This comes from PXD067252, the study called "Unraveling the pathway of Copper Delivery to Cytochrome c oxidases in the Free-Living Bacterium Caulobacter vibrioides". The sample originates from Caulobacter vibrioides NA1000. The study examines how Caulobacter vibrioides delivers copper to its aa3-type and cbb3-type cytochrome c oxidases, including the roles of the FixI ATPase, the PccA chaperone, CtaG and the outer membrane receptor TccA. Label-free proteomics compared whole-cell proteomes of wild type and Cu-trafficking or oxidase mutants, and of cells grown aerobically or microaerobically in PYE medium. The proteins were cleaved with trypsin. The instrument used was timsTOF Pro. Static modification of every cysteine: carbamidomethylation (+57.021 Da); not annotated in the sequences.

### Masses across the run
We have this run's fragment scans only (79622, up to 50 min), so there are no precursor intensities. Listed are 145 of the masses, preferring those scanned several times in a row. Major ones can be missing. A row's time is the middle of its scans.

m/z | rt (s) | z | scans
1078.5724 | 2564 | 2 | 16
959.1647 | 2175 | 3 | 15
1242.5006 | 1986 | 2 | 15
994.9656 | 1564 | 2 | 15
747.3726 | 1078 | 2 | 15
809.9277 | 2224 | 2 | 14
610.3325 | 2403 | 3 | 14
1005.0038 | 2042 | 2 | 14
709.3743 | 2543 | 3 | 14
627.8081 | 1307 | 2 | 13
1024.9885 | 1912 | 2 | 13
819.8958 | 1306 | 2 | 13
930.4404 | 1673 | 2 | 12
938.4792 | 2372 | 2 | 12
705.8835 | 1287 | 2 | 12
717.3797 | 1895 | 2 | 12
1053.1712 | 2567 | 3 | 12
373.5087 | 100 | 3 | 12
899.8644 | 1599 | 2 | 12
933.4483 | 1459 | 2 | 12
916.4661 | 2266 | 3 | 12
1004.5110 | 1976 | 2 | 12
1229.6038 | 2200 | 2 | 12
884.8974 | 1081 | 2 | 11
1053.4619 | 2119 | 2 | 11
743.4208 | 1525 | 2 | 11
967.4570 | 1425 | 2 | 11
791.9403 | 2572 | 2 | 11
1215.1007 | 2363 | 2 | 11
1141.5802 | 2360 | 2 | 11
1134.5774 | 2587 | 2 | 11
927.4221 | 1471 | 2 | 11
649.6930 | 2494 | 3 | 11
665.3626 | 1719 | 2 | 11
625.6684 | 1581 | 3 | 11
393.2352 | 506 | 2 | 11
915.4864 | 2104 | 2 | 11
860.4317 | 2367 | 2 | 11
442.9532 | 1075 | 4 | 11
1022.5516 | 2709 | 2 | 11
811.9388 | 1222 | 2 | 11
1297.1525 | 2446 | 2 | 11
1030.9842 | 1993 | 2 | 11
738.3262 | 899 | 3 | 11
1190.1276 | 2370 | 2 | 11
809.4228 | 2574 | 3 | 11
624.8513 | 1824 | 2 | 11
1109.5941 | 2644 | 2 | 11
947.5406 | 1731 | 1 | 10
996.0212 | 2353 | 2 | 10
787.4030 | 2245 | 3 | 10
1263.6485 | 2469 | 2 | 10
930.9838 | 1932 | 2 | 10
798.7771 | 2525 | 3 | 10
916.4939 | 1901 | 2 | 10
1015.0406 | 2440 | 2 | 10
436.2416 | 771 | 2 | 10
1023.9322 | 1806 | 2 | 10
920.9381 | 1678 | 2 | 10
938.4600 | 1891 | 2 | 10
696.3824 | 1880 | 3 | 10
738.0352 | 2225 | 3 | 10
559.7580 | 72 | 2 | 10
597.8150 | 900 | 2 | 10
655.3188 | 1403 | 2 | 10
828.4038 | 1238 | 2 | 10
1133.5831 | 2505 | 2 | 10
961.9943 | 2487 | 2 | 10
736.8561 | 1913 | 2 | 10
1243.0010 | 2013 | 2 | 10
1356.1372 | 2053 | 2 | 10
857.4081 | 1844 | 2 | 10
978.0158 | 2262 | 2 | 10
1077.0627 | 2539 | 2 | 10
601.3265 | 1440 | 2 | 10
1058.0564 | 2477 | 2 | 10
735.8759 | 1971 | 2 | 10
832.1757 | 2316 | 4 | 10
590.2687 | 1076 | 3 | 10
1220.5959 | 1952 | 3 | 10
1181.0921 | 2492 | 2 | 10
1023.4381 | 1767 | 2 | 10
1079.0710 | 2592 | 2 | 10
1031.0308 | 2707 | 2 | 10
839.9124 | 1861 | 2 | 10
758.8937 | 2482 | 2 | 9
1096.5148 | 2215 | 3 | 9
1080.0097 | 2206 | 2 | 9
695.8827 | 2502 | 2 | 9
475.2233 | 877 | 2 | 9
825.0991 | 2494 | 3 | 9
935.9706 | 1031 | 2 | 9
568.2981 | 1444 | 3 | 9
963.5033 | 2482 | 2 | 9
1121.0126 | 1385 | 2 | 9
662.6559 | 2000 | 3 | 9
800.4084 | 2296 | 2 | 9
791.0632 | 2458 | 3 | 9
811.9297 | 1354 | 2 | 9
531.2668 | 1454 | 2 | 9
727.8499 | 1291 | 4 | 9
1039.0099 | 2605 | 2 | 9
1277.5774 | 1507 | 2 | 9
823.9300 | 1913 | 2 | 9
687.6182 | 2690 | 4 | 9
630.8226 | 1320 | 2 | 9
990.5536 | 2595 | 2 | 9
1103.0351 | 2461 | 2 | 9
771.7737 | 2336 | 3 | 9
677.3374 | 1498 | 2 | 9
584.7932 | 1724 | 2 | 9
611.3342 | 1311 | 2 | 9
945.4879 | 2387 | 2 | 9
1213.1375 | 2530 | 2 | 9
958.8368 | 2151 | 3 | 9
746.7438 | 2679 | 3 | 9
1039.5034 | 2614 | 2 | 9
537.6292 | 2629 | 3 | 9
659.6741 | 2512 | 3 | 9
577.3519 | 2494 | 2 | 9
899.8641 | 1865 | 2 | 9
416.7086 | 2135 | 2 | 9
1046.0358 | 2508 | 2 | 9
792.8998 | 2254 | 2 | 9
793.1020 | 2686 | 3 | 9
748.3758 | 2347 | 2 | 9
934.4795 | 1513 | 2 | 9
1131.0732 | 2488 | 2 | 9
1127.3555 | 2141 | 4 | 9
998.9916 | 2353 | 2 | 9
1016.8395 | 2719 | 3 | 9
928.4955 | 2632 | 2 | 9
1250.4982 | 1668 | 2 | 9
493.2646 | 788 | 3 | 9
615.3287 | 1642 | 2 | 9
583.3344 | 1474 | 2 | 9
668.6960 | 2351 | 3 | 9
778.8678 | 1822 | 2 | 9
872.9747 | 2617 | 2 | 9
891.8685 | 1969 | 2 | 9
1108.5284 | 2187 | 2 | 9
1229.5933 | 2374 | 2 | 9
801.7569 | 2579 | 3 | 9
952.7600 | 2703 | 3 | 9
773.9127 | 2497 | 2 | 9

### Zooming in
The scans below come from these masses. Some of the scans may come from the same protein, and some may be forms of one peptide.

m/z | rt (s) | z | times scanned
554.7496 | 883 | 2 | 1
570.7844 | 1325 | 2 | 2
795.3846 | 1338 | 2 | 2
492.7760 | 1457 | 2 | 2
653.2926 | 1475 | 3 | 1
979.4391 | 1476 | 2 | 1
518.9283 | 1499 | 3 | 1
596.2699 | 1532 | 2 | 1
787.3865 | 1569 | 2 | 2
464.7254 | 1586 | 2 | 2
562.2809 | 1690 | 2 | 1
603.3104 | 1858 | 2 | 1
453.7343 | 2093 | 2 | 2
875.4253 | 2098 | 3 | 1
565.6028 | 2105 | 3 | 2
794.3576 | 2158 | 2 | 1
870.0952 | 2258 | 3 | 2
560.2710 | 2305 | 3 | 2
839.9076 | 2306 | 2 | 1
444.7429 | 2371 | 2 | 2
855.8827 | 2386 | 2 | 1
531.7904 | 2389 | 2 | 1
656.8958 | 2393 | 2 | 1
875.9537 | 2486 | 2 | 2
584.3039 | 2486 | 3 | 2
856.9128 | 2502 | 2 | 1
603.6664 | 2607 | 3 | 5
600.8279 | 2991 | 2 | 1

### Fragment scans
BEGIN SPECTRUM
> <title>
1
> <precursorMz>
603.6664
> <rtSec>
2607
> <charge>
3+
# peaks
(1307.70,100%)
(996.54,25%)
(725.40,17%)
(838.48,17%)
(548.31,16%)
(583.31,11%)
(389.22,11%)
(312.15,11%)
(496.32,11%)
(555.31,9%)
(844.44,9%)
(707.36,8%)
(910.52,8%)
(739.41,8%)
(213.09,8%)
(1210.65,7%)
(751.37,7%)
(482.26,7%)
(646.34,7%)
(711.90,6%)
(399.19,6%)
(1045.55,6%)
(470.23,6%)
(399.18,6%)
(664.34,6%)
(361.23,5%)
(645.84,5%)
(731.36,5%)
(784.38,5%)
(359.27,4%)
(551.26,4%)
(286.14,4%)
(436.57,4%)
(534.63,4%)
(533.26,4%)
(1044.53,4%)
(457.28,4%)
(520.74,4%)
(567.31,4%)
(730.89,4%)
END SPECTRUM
Ion assignments: 359.27 -> y_3 +LVK | 496.32 -> y_4 +H | 725.40 -> y_6 +ND | 838.48 -> y_7 +L | 996.54 -> y_9 +SA | 548.31 -> y_10++ +V | 1210.65 -> y_11 +D | 1307.70 -> y_12 +P | 739.41 -> y_14++ +GL | 389.22 -> b_4 | 645.84 -> y_12-NH3++ | 730.89 -> y_14-NH3++ | 213.09 -> internal PD | 312.15 -> internal PDV | 583.31 -> internal PDVSAL | 646.34 -> y_12-NH3++ iso1
Best match: AFLGLPDVSALNDHLVK (almost certain)
Source protein: Uncharacterized protein (CCNA_03873, A0A0H3CDE0)

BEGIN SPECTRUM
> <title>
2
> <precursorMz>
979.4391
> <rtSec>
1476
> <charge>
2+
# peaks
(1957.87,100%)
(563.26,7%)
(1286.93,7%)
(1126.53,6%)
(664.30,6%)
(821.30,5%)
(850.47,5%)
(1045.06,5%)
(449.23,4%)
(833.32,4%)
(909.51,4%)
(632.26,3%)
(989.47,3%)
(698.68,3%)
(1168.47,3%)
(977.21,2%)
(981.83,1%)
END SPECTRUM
Ion assignments: 563.26 -> y_4 | 989.47 -> y_9 | 1126.53 -> y_10 +H | 632.26 -> b_7 | 1957.87 -> parent
Best match: ATGEGTDAEHAGGQIDWSR (about even)
Source protein: RNA polymerase sigma-54 factor (rpoN, Q03408), if the peptide is right

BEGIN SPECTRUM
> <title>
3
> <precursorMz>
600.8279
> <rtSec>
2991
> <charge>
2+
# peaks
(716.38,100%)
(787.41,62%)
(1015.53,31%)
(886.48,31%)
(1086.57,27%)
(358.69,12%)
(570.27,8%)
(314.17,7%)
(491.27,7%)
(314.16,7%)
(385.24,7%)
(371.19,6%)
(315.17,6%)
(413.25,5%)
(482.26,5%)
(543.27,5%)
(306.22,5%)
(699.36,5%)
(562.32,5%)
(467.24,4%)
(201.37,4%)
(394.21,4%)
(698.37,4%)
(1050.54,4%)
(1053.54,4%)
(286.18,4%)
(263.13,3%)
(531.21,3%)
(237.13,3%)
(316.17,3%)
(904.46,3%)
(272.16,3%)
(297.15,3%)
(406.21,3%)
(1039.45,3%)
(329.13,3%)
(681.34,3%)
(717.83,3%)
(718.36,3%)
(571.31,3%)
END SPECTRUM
Ion assignments: nothing assigned
Best match: no peptide assigned

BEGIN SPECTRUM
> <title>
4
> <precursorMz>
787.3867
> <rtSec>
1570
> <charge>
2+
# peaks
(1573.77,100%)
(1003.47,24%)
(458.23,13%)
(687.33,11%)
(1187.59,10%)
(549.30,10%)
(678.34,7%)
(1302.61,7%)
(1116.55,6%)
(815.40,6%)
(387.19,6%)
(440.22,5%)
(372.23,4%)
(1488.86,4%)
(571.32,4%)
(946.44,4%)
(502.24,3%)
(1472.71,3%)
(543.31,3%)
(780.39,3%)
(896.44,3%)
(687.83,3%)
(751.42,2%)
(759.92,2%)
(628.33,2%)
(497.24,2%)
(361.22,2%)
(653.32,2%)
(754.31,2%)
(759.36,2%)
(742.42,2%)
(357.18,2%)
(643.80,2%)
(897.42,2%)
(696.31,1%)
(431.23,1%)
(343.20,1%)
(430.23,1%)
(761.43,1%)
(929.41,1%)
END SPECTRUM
Ion assignments: 361.22 -> y_3 +VSR | 549.30 -> y_5 +ST | 678.34 -> y_6 +E | 815.40 -> y_7 +H | 946.44 -> y_8 +M | 1003.47 -> y_9 +G | 502.24 -> y_9++ | 1116.55 -> y_10 +I | 1187.59 -> y_11 +A | 1302.61 -> y_12 +D | 687.33 -> y_13++ +A | 1472.71 -> y_14 +V | 387.19 -> b_4 | 458.23 -> b_5 +A | 571.32 -> b_6 +I | 628.33 -> b_7 +G | 759.36 -> b_8 +M | 896.44 -> b_9 +H | 929.41 -> y_8-NH3 | 440.22 -> b_5-H2O | 430.23 -> a_5 | 543.31 -> a_6 | 1573.77 -> parent | 357.18 -> internal VADA
Best match: TVADAIGMHESTVSR (almost certain)
Source protein: RNA polymerase sigma-54 factor (rpoN, Q03408)

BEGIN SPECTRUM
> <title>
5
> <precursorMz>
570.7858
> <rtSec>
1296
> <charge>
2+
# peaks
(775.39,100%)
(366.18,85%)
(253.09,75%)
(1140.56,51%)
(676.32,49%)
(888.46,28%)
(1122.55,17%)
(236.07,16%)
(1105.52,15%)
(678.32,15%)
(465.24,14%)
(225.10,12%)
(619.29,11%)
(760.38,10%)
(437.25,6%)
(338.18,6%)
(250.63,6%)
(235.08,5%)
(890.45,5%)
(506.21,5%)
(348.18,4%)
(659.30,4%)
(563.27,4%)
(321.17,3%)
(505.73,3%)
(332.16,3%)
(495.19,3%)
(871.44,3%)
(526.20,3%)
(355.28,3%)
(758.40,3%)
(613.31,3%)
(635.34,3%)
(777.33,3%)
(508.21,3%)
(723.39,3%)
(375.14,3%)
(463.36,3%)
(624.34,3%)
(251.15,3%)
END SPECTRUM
Ion assignments: 506.21 -> y_4 | 619.29 -> y_5 +L | 676.32 -> y_6 +G | 775.39 -> y_7 +V | 888.46 -> y_8 +I | 253.09 -> b_2 +DH | 366.18 -> b_3 +I | 465.24 -> b_4 +V | 635.34 -> b_6 +GL | 375.14 -> y_3-NH3 | 659.30 -> y_6-NH3 | 871.44 -> y_8-NH3 | 235.08 -> b_2-H2O | 225.10 -> a_2 | 338.18 -> a_3 | 437.25 -> a_4 | 1140.56 -> parent | 251.15 -> internal HI
Best match: DHIVGLNCGR (almost certain)
Source protein: Malate synthase (CCNA_01843, A0A0H3C7J5)

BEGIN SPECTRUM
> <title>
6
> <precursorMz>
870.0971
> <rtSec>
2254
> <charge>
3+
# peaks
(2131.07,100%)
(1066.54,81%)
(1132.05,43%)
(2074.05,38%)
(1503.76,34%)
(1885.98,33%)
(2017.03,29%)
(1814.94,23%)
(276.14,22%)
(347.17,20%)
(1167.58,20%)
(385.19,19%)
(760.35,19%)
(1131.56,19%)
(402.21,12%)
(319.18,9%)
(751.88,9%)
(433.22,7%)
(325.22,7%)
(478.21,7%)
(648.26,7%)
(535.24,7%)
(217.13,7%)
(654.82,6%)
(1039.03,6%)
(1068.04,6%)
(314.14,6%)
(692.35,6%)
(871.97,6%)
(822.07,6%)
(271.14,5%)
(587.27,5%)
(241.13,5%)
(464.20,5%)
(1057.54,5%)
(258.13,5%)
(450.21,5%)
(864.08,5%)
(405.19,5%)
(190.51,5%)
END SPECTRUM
Ion assignments: 751.88 -> y_15++ | 1814.94 -> y_18 +AQI | 1885.98 -> y_19 +A | 2017.03 -> y_20 +M | 2074.05 -> y_21 +G | 2131.07 -> y_22 +G | 1131.56 -> y_23++ +M | 276.14 -> b_3 +GAF | 347.17 -> b_4 +A | 478.21 -> b_5 +M | 535.24 -> b_6 +G | 319.18 -> a_4 | 864.08 -> parent-H2O+++ | 1132.05 -> y_23++ iso1
Best match: GAFAMGGMAAQIPVKGDEAANNAAFAK (highly likely)
Source protein: Malate synthase (CCNA_01843, A0A0H3C7J5)

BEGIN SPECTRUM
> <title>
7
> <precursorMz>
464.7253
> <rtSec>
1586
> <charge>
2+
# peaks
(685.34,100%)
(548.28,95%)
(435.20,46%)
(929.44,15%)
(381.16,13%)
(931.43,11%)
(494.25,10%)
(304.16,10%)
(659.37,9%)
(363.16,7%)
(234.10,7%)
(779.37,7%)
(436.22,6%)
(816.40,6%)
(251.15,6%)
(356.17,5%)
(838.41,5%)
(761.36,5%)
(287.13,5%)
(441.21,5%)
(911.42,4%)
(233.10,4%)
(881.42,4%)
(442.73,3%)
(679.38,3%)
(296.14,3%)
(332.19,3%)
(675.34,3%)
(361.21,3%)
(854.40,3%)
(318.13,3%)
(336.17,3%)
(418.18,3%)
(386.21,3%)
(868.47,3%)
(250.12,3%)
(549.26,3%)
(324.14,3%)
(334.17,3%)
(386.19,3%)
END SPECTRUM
Ion assignments: 304.16 -> y_2 +ER | 435.20 -> y_3 +M | 548.28 -> y_4 +L | 685.34 -> y_5 +H | 436.22 -> y_6++ +W | 381.16 -> b_3 +GWH | 494.25 -> b_4 +L | 287.13 -> y_2-NH3 | 418.18 -> y_3-NH3 | 334.17 -> y_5-H2O++ | 854.40 -> y_6-NH3 | 363.16 -> b_3-H2O | 251.15 -> internal HL | 324.14 -> internal WH
Best match: GWHLMER (almost certain)
Source protein: Malate synthase (CCNA_01843, A0A0H3C7J5)

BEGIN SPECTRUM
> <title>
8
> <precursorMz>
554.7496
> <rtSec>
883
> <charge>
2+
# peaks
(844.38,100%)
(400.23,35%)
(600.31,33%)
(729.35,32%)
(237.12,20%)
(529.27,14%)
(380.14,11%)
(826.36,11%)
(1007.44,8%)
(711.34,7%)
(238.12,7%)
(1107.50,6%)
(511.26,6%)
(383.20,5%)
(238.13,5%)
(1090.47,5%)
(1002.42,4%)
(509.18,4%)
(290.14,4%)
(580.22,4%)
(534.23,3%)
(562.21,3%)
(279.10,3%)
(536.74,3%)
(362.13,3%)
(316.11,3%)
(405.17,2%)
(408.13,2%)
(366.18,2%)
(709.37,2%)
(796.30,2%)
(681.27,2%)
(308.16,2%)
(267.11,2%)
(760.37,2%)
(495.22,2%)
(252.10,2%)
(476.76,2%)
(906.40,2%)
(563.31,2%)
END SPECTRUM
Ion assignments: 400.23 -> y_3 +PQR | 529.27 -> y_4 +E | 600.31 -> y_5 +A | 729.35 -> y_6 +E | 844.38 -> y_7 +D | 1007.44 -> y_8 +Y | 380.14 -> b_3 +TYD | 509.18 -> b_4 +E | 383.20 -> y_3-NH3 | 511.26 -> y_4-H2O | 711.34 -> y_6-H2O | 826.36 -> y_7-H2O | 495.22 -> y_8-H2O++ | 362.13 -> b_3-H2O | 562.21 -> b_5-H2O | 237.12 -> a_2 | 279.10 -> internal YD | 316.11 -> internal DEA
Best match: TYDEAEPQR (almost certain)
Source protein: Dual-specificity RNA pseudouridine synthase RluF (CCNA_00898, A0A0H3C4W2)

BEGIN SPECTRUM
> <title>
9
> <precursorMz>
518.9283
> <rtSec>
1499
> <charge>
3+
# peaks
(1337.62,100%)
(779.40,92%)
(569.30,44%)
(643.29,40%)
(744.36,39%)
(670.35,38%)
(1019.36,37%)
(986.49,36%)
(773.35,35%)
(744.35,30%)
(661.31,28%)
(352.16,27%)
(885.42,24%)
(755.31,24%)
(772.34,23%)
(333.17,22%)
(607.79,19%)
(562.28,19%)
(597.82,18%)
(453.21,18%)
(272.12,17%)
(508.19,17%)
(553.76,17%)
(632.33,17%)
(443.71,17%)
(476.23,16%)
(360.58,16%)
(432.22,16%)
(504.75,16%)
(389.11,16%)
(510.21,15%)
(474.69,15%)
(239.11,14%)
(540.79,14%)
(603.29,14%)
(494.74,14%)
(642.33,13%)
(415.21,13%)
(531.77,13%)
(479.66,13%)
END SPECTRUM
Ion assignments: 333.17 -> y_3 +DAK | 569.30 -> y_5 +HV | 670.35 -> y_6 +T | 642.33 -> y_11++ | 643.29 -> b_5 | 772.34 -> b_6 +E | 885.42 -> b_7 +L | 986.49 -> b_8 +T | 562.28 -> b_9++ +H | 1337.62 -> b_11 +VD | 415.21 -> y_4-NH3 | 755.31 -> b_6-NH3 | 553.76 -> b_9-NH3++ | 603.29 -> b_10-NH3++ | 239.11 -> internal TH | 352.16 -> internal HVD | 453.21 -> internal THVD
Best match: DRWQGELTHVDAK (almost certain)
Source protein: Malate synthase (CCNA_01843, A0A0H3C7J5)

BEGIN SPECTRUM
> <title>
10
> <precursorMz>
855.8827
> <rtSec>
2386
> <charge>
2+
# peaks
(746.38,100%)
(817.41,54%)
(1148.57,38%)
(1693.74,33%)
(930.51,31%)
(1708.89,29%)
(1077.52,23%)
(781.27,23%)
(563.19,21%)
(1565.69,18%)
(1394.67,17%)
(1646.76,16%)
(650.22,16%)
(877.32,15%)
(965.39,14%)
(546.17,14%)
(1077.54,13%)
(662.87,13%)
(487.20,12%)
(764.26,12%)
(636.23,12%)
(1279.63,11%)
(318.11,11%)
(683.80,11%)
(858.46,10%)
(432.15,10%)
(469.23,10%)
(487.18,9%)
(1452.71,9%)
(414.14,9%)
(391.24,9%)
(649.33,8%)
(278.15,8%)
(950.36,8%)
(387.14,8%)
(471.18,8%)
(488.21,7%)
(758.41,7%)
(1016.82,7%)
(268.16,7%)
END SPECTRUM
Ion assignments: 278.15 -> y_2 +MK | 391.24 -> y_3 +L | 649.33 -> y_5 +EE | 746.38 -> y_6 +P | 817.41 -> y_7 +A | 930.51 -> y_8 +L | 1077.52 -> y_9 +M(ox) | 1148.57 -> y_10 +A | 1279.63 -> y_11 +M | 318.11 -> b_3 +MDA | 432.15 -> b_4 +N | 563.19 -> b_5 +M | 781.27 -> b_7 +AM(ox) | 965.39 -> b_9 +LA | 414.14 -> b_4-H2O | 546.17 -> b_5-NH3 | 877.32 -> b_8-NH3
Best match: MDANMAM(ox)LAPEELMK (almost certain)
Source protein: Uncharacterized protein (CCNA_03873, A0A0H3CDE0)

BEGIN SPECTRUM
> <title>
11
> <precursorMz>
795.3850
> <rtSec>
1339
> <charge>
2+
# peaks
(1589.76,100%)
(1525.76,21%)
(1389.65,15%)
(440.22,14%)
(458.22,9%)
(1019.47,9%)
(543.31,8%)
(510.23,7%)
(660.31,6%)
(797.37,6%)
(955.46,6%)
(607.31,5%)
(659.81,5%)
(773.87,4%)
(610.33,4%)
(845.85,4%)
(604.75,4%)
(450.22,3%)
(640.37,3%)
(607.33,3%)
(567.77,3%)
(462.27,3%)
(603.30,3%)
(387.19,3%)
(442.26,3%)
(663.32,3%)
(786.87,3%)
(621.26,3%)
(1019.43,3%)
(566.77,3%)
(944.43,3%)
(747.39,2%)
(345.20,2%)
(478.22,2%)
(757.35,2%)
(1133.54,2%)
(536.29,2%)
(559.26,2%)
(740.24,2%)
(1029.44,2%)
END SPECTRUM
Against scan 4, the neutral mass is about 16.00 Da heavier. Shared peaks include scan 4's b_4 and b_5. Shifted by that mass, divided by the ion's charge: scan 4's y_9 to 1019.47, y_9++ to 510.23.
Ion assignments: 462.27 -> y_4 | 1019.47 -> y_9 | 510.23 -> y_9++ | 566.77 -> y_10++ +I | 659.81 -> y_12++ +DA | 1389.65 -> y_13 +A | 387.19 -> b_4 | 458.22 -> b_5 +A | 944.43 -> y_8-H2O | 955.46 -> y_9-CH4SO | 440.22 -> b_5-H2O | 610.33 -> b_7-H2O | 757.35 -> b_8-H2O | 786.87 -> parent-NH3++ | 1589.76 -> parent | 660.31 -> y_12++ iso1
Best match: TVADAIGM(ox)HESTVSR (highly likely)
Source protein: RNA polymerase sigma-54 factor (rpoN, Q03408)

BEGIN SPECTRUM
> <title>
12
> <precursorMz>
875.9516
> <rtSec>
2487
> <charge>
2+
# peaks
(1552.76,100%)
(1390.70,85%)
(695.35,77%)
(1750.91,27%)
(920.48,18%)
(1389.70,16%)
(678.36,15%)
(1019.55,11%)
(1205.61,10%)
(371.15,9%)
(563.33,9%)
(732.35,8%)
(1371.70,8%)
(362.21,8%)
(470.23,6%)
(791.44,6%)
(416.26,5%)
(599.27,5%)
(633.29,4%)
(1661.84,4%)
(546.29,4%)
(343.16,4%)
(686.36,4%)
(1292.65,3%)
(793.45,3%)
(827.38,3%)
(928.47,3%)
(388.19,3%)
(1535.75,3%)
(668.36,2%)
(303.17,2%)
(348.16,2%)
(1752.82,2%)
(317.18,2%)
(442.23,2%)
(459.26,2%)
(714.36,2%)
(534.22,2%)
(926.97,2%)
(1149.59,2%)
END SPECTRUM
Ion assignments: 303.17 -> y_2 +QR | 416.26 -> y_3 +L | 563.33 -> y_4 +F | 678.36 -> y_5 +D | 791.44 -> y_6 +I | 920.48 -> y_7 +E | 1019.55 -> y_8 +V | 1205.61 -> y_10 +GE | 1292.65 -> y_11 +S | 1389.70 -> y_12 +P | 695.35 -> y_12++ | 1552.76 -> y_13 +Y | 362.21 -> b_3 +VVY | 459.26 -> b_4 +P | 546.29 -> b_5 +S | 732.35 -> b_7 +GE | 1371.70 -> y_12-H2O | 686.36 -> y_12-H2O++ | 1535.75 -> y_13-NH3 | 1750.91 -> parent | 348.16 -> internal YPS | 371.15 -> internal PSGE | 470.23 -> internal PSGEV
Best match: VVYPSGEVEIDFLQR (almost certain)
Source protein: MviM-like NAD-dependent oxidoreductase (CCNA_02094, A0A0H3CB32)

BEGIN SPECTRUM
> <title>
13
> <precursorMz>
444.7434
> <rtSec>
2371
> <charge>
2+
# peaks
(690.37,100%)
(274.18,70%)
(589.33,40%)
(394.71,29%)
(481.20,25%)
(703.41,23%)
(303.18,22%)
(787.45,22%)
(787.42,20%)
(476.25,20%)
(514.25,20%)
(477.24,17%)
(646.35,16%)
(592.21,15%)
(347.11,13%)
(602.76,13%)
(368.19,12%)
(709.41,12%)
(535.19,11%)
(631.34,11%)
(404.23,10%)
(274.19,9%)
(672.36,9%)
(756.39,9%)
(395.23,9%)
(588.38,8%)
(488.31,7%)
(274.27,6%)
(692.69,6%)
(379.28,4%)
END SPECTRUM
Ion assignments: nothing assigned
Best match: not identified

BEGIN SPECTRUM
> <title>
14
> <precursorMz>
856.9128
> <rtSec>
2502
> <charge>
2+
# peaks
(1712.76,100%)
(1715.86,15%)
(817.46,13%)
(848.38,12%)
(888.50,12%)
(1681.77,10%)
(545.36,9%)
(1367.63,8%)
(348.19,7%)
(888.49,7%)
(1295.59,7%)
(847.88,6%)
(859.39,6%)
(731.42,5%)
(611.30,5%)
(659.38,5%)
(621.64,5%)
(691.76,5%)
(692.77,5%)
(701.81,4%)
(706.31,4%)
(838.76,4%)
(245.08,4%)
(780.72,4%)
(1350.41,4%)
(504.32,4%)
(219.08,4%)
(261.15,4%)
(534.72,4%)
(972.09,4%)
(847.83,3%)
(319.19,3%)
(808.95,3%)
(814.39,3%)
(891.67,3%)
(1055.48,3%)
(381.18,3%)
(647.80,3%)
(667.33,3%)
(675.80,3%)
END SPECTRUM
Ion assignments: 659.38 -> y_5 | 817.46 -> y_7 +SA | 888.49 -> y_8 +A | 647.80 -> y_11++ +DCM | 348.19 -> b_3 +TFV
Best match: TFVADCMASANWLVK (highly likely)
Source protein: RNA polymerase sigma-54 factor (rpoN, Q03408)

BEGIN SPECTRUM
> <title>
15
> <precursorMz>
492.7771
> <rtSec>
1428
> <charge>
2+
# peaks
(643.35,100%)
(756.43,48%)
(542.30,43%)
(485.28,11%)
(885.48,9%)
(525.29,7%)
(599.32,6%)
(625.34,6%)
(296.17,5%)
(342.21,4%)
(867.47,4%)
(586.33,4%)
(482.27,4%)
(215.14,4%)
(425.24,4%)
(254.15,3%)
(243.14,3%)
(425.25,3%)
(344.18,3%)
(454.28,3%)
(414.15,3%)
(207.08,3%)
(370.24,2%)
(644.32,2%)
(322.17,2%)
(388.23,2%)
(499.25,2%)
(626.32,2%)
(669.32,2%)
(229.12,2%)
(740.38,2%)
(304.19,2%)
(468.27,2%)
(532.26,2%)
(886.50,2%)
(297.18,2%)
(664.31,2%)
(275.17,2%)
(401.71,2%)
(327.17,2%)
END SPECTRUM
Ion assignments: 388.23 -> y_3 +VNR | 485.28 -> y_4 +P | 243.14 -> y_4++ | 542.30 -> y_5 +G | 643.35 -> y_6 +T | 756.43 -> y_7 +I | 885.48 -> y_8 +E | 229.12 -> b_2 +VE | 342.21 -> b_3 +I | 625.34 -> y_6-H2O | 867.47 -> y_8-H2O | 425.24 -> b_4-H2O | 215.14 -> internal IT | 344.18 -> internal EIT
Best match: VEITGPVNR (almost certain)
Source protein: Malate synthase (CCNA_01843, A0A0H3C7J5)

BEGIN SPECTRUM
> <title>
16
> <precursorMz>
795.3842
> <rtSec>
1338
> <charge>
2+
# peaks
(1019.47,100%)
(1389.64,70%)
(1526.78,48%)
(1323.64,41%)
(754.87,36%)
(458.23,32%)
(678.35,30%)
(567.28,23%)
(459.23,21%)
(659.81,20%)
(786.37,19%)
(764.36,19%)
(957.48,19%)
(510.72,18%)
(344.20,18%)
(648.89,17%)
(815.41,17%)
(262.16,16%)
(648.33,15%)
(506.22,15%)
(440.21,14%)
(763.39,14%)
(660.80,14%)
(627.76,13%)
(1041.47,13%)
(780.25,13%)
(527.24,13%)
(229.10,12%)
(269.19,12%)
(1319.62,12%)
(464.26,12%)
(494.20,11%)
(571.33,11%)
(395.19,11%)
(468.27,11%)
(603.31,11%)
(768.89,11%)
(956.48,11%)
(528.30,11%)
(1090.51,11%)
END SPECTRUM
Same precursor as scan 11 and at about the same time. The peaks in common include that scan's b_5, y_9, y_12++ and y_13.
Ion assignments: 262.16 -> y_2 +SR | 678.35 -> y_6 | 815.41 -> y_7 +H | 1019.47 -> y_9 +GM(ox) | 659.81 -> y_12++ +DAI | 1389.64 -> y_13 +A | 458.23 -> b_5 | 1041.47 -> b_10 | 344.20 -> y_3-NH3 | 440.21 -> b_5-H2O | 763.39 -> parent-CH4SO++ | 786.37 -> parent-H2O++
Best match: TVADAIGM(ox)HESTVSR (almost certain)
Source protein: RNA polymerase sigma-54 factor (rpoN, Q03408)

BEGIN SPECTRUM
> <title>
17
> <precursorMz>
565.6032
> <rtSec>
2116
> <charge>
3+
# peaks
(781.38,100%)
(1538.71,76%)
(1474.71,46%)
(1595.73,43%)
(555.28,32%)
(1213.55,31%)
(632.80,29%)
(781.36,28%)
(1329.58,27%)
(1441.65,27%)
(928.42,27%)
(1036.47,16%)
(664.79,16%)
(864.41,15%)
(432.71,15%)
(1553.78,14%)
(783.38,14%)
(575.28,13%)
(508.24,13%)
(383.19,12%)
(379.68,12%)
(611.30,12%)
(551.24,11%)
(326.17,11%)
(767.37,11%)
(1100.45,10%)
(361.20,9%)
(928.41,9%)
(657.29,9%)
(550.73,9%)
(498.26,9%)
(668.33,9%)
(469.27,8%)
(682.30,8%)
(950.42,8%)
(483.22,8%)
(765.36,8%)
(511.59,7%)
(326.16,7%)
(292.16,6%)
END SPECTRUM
Ion assignments: 361.20 -> y_2 +WR | 498.26 -> y_3 +H | 555.28 -> y_4 +G | 781.38 -> y_6 +PE | 928.41 -> y_7 +M(ox) | 1100.45 -> y_9 +GD | 550.73 -> y_9++ | 1213.55 -> y_10 +L | 664.79 -> y_11++ +D | 1441.65 -> y_12 +L | 1538.71 -> y_13 +P | 1595.73 -> y_14 +G | 864.41 -> y_7-CH4SO | 1474.71 -> y_13-CH4SO | 326.17 -> internal PLD | 383.19 -> internal GPLD | 611.30 -> internal PLDLGD | 551.24 -> y_9++ iso1
Best match: VGPLDLGDM(ox)PEGHWR (almost certain)
Source protein: Dual-specificity RNA pseudouridine synthase RluF (CCNA_00898, A0A0H3C4W2)

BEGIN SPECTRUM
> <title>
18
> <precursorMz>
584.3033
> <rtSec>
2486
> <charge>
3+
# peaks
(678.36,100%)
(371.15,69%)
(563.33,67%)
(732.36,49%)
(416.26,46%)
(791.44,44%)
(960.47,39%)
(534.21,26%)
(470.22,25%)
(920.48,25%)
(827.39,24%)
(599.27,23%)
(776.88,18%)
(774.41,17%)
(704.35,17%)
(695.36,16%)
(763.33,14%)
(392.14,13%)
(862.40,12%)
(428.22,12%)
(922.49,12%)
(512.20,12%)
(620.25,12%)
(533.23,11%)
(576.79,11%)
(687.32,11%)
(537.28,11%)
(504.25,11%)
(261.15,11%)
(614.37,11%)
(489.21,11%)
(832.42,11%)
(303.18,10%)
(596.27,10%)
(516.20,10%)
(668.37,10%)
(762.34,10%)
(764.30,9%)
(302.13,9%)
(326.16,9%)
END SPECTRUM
Same neutral mass as scan 12, at another charge and at about the same time. Shared peaks include scan 12's b_7, y_2, y_3, y_4, y_5, y_6, y_7 and y_12++.
Ion assignments: 303.18 -> y_2 +QR | 416.26 -> y_3 +L | 563.33 -> y_4 +F | 678.36 -> y_5 +D | 791.44 -> y_6 +I | 920.48 -> y_7 +E | 695.36 -> y_12++ | 776.88 -> y_13++ +Y | 732.36 -> b_7 | 960.47 -> b_9 +VE | 774.41 -> y_6-NH3 | 371.15 -> internal PSGE | 504.25 -> internal DFLQ | 599.27 -> internal PSGEVE
Best match: VVYPSGEVEIDFLQR (almost certain)
Source protein: MviM-like NAD-dependent oxidoreductase (CCNA_02094, A0A0H3CB32)

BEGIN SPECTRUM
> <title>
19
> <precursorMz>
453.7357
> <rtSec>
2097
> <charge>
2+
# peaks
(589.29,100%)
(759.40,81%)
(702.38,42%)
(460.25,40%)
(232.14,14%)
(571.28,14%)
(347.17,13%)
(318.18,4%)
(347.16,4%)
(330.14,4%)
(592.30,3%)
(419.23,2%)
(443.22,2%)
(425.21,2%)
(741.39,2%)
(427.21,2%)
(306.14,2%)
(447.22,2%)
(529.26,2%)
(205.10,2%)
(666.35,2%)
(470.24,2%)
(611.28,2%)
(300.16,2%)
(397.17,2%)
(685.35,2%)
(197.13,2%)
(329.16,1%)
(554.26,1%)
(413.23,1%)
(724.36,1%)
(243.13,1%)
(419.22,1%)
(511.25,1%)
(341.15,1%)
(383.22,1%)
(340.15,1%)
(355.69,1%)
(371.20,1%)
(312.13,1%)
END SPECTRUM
Ion assignments: 232.14 -> y_2 +GR | 347.17 -> y_3 +D | 460.25 -> y_4 +L | 589.29 -> y_5 +E | 702.38 -> y_6 +L | 759.40 -> y_7 +G | 205.10 -> b_2 +FG | 318.18 -> b_3 +L | 447.22 -> b_4 +E | 329.16 -> y_3-H2O | 330.14 -> y_3-NH3 | 443.22 -> y_4-NH3 | 571.28 -> y_5-H2O | 685.35 -> y_6-NH3 | 741.39 -> y_7-H2O | 371.20 -> y_7-H2O++ | 419.23 -> a_4 | 300.16 -> internal GLE
Best match: FGLELDGR (almost certain)
Source protein: Dual-specificity RNA pseudouridine synthase RluF (CCNA_00898, A0A0H3C4W2)

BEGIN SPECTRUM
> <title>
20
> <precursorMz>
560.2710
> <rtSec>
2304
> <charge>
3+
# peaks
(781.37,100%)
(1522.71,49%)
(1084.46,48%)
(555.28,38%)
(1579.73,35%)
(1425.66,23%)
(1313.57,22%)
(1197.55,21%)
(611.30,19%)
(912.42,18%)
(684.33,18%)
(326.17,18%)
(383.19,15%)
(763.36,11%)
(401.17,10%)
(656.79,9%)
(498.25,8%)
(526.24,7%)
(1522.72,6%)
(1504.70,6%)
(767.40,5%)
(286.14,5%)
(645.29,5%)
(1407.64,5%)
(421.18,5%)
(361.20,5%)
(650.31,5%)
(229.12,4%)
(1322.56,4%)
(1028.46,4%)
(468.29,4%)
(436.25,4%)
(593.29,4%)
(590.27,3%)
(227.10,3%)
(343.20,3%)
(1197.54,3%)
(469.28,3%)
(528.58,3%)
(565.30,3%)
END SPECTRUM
Compared with scan 17, the neutral mass is about 16.00 Da lighter. The peaks in common include scan 17's y_2, y_3, y_4 and y_6. Shifted by that mass, divided by the ion's charge: that scan's y_7 to 912.42, y_9 to 1084.46, y_10 to 1197.55, y_11++ to 656.79, y_12 to 1425.66.
Ion assignments: 361.20 -> y_2 +WR | 498.25 -> y_3 +H | 555.28 -> y_4 +G | 684.33 -> y_5 +E | 781.37 -> y_6 +P | 912.42 -> y_7 +M | 1084.46 -> y_9 +GD | 1197.55 -> y_10 +L | 656.79 -> y_11++ +D | 1425.66 -> y_12 +L | 1522.71 -> y_13 +P | 1579.73 -> y_14 +G | 767.40 -> b_8 | 1504.70 -> b_14 | 763.36 -> y_6-H2O | 590.27 -> y_10-H2O++ | 1407.64 -> y_12-H2O | 227.10 -> internal PE | 229.12 -> internal LD | 326.17 -> internal PLD | 383.19 -> internal GPLD | 421.18 -> internal PEGH | 611.30 -> internal PLDLGD
Best match: VGPLDLGDMPEGHWR (almost certain)
Source protein: Dual-specificity RNA pseudouridine synthase RluF (CCNA_00898, A0A0H3C4W2)

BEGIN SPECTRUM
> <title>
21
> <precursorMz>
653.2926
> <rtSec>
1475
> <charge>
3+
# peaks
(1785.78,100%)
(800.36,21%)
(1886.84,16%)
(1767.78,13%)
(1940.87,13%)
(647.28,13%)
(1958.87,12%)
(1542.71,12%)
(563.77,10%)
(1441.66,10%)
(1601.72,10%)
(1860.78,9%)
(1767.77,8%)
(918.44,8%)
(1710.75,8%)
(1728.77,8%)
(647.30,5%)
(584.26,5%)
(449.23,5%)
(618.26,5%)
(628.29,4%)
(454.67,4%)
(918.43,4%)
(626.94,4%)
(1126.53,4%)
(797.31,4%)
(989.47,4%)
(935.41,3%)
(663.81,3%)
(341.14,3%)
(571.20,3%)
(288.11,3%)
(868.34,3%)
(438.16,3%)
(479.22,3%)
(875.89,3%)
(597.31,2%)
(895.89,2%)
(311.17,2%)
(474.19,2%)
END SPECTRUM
Ion assignments: 918.44 -> y_8 | 989.47 -> y_9 +A | 1126.53 -> y_10 +H | 563.77 -> y_10++ | 628.29 -> y_11++ +E | 663.81 -> y_12++ +A | 1441.66 -> y_13 +D | 1542.71 -> y_14 +T | 800.36 -> y_15++ +G | 1728.77 -> y_16 +E | 1785.78 -> y_17 +G | 1886.84 -> y_18 +T | 1710.75 -> y_16-H2O | 1767.77 -> y_17-H2O | 935.41 -> y_18-NH3++ | 341.14 -> b_4-H2O | 647.28 -> parent-H2O+++
Best match: ATGEGTDAEHAGGQIDWSR (almost certain)
Source protein: RNA polymerase sigma-54 factor (rpoN, Q03408)

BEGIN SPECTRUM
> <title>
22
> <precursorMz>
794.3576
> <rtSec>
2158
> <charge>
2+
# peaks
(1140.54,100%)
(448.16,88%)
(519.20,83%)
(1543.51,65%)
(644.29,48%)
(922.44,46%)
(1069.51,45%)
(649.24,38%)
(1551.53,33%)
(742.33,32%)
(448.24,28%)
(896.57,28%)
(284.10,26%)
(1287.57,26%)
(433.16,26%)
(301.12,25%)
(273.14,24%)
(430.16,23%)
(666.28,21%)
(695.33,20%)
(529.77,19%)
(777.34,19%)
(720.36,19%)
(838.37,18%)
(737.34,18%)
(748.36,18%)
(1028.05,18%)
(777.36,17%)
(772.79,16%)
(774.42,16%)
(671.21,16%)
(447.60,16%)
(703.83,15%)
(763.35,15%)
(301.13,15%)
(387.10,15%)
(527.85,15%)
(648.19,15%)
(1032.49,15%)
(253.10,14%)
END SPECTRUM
Ion assignments: 922.44 -> y_9 | 1069.51 -> y_10 +F | 1140.54 -> y_11 +A | 1287.57 -> y_12 +M(ox) | 644.29 -> y_12++ | 737.34 -> y_13++ +W | 301.13 -> b_2 +NW | 448.16 -> b_3 +M(ox) | 519.20 -> b_4 +A | 666.28 -> b_5 +F | 777.36 -> y_7-NH3 | 284.10 -> b_2-NH3 | 430.16 -> b_3-H2O | 649.24 -> b_5-NH3 | 273.14 -> a_2
Best match: NWM(ox)AFGAGAQESFR (highly likely)
Source protein: Uncharacterized protein (CCNA_03873, A0A0H3CDE0)

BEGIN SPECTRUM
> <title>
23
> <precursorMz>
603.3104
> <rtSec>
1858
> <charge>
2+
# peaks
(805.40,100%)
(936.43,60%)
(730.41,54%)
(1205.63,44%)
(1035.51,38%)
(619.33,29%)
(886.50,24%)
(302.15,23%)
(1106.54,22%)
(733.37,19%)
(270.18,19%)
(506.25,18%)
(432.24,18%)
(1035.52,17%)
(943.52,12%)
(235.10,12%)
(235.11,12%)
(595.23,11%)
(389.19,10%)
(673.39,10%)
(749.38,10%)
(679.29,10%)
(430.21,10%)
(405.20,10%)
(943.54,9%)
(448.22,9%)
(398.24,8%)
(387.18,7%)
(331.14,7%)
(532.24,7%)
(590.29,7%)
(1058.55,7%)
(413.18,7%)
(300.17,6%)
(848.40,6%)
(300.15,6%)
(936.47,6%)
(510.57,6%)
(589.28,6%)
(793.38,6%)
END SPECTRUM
Ion assignments: 405.20 -> y_3 +EEK | 506.25 -> y_4 +T | 619.33 -> y_5 +L | 805.40 -> y_7 +GE | 936.43 -> y_8 +M | 1035.51 -> y_9 +V | 1106.54 -> y_10 +A | 270.18 -> b_3 +VAV | 302.15 -> internal AVM
Best match: VAVMGELTEEK (almost certain)
Source protein: Dual-specificity RNA pseudouridine synthase RluF (CCNA_00898, A0A0H3C4W2)

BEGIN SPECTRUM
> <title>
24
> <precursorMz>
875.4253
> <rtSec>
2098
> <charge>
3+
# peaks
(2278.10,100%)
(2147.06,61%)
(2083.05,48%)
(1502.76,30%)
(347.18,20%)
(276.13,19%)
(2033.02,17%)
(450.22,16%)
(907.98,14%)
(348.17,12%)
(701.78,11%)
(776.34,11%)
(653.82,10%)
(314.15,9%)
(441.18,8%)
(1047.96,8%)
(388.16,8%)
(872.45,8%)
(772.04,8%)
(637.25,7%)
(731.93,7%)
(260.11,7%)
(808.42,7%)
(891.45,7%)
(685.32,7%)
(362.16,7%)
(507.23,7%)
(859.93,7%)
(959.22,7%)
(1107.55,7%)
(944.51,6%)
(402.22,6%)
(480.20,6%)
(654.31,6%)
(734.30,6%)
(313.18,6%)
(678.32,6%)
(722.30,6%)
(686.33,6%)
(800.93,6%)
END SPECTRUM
Against scan 6, this peptide measures about 15.98 Da heavier. Recurring here: that scan's b_3 and b_4. Moved by the same mass: that scan's y_20 to 2033.02, y_22 to 2147.06.
Ion assignments: 653.82 -> y_13++ | 1502.76 -> y_15 +PV | 808.42 -> y_16++ +I | 872.45 -> y_17++ +Q | 907.98 -> y_18++ +A | 2033.02 -> y_20 +M(ox)A | 2147.06 -> y_22 +GG | 2278.10 -> y_23 +M | 276.13 -> b_3 +GAF | 347.18 -> b_4 +A | 2083.05 -> y_22-CH4SO | 260.11 -> internal AMG
Best match: GAFAMGGM(ox)AAQIPVKGDEAANNAAFAK (more likely than not); else GAFAM(ox)GGMAAQIPVKGDEAANNAAFAK (less likely)
The site of the modification is ambiguous.
Source protein: Malate synthase (CCNA_01843, A0A0H3C7J5)

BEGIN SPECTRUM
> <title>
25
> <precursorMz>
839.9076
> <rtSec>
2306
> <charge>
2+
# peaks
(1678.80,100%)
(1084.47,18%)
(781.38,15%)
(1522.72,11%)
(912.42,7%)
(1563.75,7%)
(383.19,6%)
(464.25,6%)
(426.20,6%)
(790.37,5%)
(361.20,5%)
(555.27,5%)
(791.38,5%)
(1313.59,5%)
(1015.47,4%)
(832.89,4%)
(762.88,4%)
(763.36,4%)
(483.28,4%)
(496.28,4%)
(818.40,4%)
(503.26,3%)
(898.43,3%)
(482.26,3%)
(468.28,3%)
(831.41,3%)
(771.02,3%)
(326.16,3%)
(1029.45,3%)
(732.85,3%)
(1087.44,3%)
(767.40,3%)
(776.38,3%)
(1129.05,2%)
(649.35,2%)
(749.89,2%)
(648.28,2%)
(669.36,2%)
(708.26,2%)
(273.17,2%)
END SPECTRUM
The same neutral mass as scan 20, in a different charge state and at about the same time. Shared peaks include scan 20's b_8, y_2, y_4, y_6, y_7, y_9 and y_13.
Ion assignments: 361.20 -> y_2 +WR | 555.27 -> y_4 +GH | 781.38 -> y_6 +PE | 912.42 -> y_7 +M | 1084.47 -> y_9 +GD | 1522.72 -> y_13 | 790.37 -> y_14++ +G | 482.26 -> b_5 | 767.40 -> b_8 +LGD | 898.43 -> b_9 +M | 763.36 -> y_6-H2O | 648.28 -> y_11-NH3++ | 464.25 -> b_5-H2O | 1678.80 -> parent | 496.28 -> internal PLDLG
Best match: VGPLDLGDMPEGHWR (almost certain)
Source protein: Dual-specificity RNA pseudouridine synthase RluF (CCNA_00898, A0A0H3C4W2)

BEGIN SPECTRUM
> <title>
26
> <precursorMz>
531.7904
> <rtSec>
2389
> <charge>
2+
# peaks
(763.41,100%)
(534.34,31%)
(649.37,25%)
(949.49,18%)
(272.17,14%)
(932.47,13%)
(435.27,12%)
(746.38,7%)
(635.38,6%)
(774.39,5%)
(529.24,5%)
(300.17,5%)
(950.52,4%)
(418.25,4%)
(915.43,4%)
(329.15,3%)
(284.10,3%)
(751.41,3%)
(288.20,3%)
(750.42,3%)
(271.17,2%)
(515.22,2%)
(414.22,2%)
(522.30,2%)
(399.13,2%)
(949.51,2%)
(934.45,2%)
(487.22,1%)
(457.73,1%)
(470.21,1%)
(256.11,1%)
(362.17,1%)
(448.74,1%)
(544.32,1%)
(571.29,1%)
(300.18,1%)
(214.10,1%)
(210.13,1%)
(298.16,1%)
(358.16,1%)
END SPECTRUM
Ion assignments: 288.20 -> y_2 +IR | 435.27 -> y_3 +F | 534.34 -> y_4 +V | 649.37 -> y_5 +D | 763.41 -> y_6 +N | 949.49 -> y_7 +W | 300.17 -> b_2 +LW | 414.22 -> b_3 +N | 529.24 -> b_4 +D | 271.17 -> y_2-NH3 | 418.25 -> y_3-NH3 | 746.38 -> y_6-NH3 | 932.47 -> y_7-NH3 | 272.17 -> a_2 | 329.15 -> internal NDV | 515.22 -> internal WNDV
Best match: LWNDVFIR (about even); else LWNDVFLR (about even)
The sequence fits with Ile and with Leu.
Source protein: Malate synthase (CCNA_01843, A0A0H3C7J5)

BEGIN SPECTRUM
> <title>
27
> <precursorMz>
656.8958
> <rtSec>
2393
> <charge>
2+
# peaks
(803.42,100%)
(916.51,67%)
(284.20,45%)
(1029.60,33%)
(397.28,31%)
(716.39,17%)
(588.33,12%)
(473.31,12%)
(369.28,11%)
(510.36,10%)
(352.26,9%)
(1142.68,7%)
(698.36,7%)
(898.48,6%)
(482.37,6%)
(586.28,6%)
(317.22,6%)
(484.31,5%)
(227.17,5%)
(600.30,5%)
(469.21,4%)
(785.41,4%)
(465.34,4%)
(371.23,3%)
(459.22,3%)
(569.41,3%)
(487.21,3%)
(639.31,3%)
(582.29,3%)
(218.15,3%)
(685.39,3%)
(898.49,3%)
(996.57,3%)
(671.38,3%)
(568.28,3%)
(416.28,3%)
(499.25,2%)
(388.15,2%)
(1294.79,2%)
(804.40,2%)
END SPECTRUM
Ion assignments: 218.15 -> y_2 +AK | 317.22 -> y_3 +V | 416.28 -> y_4 +V | 473.31 -> y_5 +G | 588.33 -> y_6 +D | 716.39 -> y_7 +Q | 803.42 -> y_8 +S | 916.51 -> y_9 +L | 1029.60 -> y_10 +L | 1142.68 -> y_11 +L | 284.20 -> b_3 +GLL | 397.28 -> b_4 +L | 510.36 -> b_5 +L | 996.57 -> b_10 | 785.41 -> y_8-H2O | 898.49 -> y_9-H2O | 369.28 -> a_4 | 482.37 -> a_5 | 227.17 -> internal LL | 388.15 -> internal SQDG
Best match: GLLLLSQDGVVAK (almost certain)
Source protein: Dual-specificity RNA pseudouridine synthase RluF (CCNA_00898, A0A0H3C4W2)

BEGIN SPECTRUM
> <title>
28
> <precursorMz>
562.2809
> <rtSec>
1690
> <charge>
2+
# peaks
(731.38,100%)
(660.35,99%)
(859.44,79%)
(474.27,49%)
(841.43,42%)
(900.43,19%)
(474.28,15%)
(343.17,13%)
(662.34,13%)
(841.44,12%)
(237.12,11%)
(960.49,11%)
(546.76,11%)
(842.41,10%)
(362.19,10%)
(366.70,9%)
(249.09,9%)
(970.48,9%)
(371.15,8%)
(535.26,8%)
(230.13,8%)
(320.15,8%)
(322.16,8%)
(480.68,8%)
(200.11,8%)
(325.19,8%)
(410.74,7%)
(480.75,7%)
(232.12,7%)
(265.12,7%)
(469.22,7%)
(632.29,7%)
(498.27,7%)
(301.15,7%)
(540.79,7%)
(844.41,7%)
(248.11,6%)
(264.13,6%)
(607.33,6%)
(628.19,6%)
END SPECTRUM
Ion assignments: 474.27 -> y_4 | 660.35 -> y_5 +W | 731.38 -> y_6 +A | 859.44 -> y_7 +Q | 960.49 -> y_8 +T | 480.75 -> y_8++ | 265.12 -> b_2 +YT | 322.16 -> y_5-NH3++ | 841.43 -> y_7-H2O | 842.41 -> y_7-NH3 | 632.29 -> b_5-H2O | 237.12 -> a_2 | 200.11 -> internal QA
Best match: YTQAWIEGR (about even); else YTQAWLEGR (about even)
The sequence fits with Ile and with Leu.
Source protein: Malate synthase (CCNA_01843, A0A0H3C7J5)

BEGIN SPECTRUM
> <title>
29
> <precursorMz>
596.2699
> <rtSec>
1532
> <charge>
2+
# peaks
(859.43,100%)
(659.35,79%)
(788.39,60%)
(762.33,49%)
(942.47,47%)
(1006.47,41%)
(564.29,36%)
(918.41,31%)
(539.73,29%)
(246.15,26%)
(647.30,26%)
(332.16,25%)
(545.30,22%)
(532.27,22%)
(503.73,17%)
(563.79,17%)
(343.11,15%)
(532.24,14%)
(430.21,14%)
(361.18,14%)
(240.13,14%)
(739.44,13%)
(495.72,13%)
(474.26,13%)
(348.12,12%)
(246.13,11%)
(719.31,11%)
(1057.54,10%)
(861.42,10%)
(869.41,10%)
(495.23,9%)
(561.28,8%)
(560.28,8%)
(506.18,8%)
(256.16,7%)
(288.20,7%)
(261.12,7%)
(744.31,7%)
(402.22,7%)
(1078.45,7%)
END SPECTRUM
Ion assignments: 288.20 -> y_2 +LR | 532.27 -> y_4 +ED | 647.30 -> y_5 +D | 762.33 -> y_6 +D | 918.41 -> y_8 +GV | 1078.45 -> y_9 +C | 539.73 -> y_9++ | 430.21 -> b_4 | 744.31 -> y_6-H2O | 246.13 -> a_2
Best match: ICGVDDEDLR (almost certain)
Source protein: RNA polymerase sigma-54 factor (rpoN, Q03408)
Looks chimeric with: ALM(ox)AENALDAR (2+, m/z 595.79): 246.15 -> y_2 | 332.16 -> b_3 | 361.18 -> y_3 | 474.26 -> y_4 | 545.30 -> y_5 | 659.35 -> y_6 | 788.39 -> y_7 | 859.43 -> y_8

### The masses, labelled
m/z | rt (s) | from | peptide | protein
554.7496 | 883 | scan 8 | TYDEAEPQR | Dual-specificity RNA pseudouridine synthase RluF (A0A0H3C4W2)
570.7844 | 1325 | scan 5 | DHIVGLNCGR | Malate synthase (A0A0H3C7J5)
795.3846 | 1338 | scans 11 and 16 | TVADAIGM(ox)HESTVSR | rpoN
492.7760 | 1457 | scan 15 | VEITGPVNR | Malate synthase (A0A0H3C7J5)
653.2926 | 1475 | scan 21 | ATGEGTDAEHAGGQIDWSR | rpoN
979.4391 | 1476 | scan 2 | ATGEGTDAEHAGGQIDWSR (uncertain) | rpoN, if the peptide is right
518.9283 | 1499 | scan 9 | DRWQGELTHVDAK | Malate synthase (A0A0H3C7J5)
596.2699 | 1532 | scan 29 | ICGVDDEDLR | rpoN
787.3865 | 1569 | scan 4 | TVADAIGMHESTVSR | rpoN
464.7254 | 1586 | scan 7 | GWHLMER | Malate synthase (A0A0H3C7J5)
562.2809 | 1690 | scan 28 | YTQAWIEGR (I or L uncertain) | Malate synthase (A0A0H3C7J5)
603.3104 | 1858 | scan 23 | VAVMGELTEEK | Dual-specificity RNA pseudouridine synthase RluF (A0A0H3C4W2)
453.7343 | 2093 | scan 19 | FGLELDGR | Dual-specificity RNA pseudouridine synthase RluF (A0A0H3C4W2)
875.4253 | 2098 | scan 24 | GAFAMGGM(ox)AAQIPVKGDEAANNAAFAK (site uncertain) | Malate synthase (A0A0H3C7J5)
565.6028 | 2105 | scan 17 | VGPLDLGDM(ox)PEGHWR | Dual-specificity RNA pseudouridine synthase RluF (A0A0H3C4W2)
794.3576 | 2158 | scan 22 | NWM(ox)AFGAGAQESFR | Uncharacterized protein (A0A0H3CDE0)
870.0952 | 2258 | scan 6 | GAFAMGGMAAQIPVKGDEAANNAAFAK | Malate synthase (A0A0H3C7J5)
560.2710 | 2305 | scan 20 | VGPLDLGDMPEGHWR | Dual-specificity RNA pseudouridine synthase RluF (A0A0H3C4W2)
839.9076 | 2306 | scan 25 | VGPLDLGDMPEGHWR | Dual-specificity RNA pseudouridine synthase RluF (A0A0H3C4W2)
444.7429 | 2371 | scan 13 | unknown | -
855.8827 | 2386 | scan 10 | MDANMAM(ox)LAPEELMK | Uncharacterized protein (A0A0H3CDE0)
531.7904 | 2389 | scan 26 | LWNDVFIR (I or L uncertain) | Malate synthase (A0A0H3C7J5)
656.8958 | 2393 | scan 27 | GLLLLSQDGVVAK | Dual-specificity RNA pseudouridine synthase RluF (A0A0H3C4W2)
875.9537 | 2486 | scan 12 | VVYPSGEVEIDFLQR | MviM-like NAD-dependent oxidoreductase (A0A0H3CB32)
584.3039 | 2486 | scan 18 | VVYPSGEVEIDFLQR | MviM-like NAD-dependent oxidoreductase (A0A0H3CB32)
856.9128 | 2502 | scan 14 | TFVADCMASANWLVK | rpoN
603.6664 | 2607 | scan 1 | AFLGLPDVSALNDHLVK | Uncharacterized protein (A0A0H3CDE0)
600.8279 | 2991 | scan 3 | unknown | -

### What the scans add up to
- Scans 1, 10 and 22: 3 peptides of Uncharacterized protein (CCNA_03873, A0A0H3CDE0). These scans cover residues 16-32 and 38-66 of its 85 residues.
- Scans 4, 11, 14, 16, 21 and 29: 4 peptides of RNA polymerase sigma-54 factor (rpoN, Q03408). These scans cover residues 98-116, 250-259, 331-345 and 383-397 of its 497 residues. Scan 2 may belong here too.
- Scans 5, 6, 7, 9, 15, 24, 26 and 28: 7 peptides of Malate synthase (CCNA_01843, A0A0H3C7J5). These scans cover residues 90-98, 136-148, 168-174, 223-230, 266-275, 322-348 and 426-434 of its 525 residues.
- Scans 8, 17, 19, 20, 23, 25 and 27: 5 peptides of Dual-specificity RNA pseudouridine synthase RluF (CCNA_00898, A0A0H3C4W2). These scans cover residues 6-14, 132-144, 159-169, 175-182 and 228-242 of its 255 residues.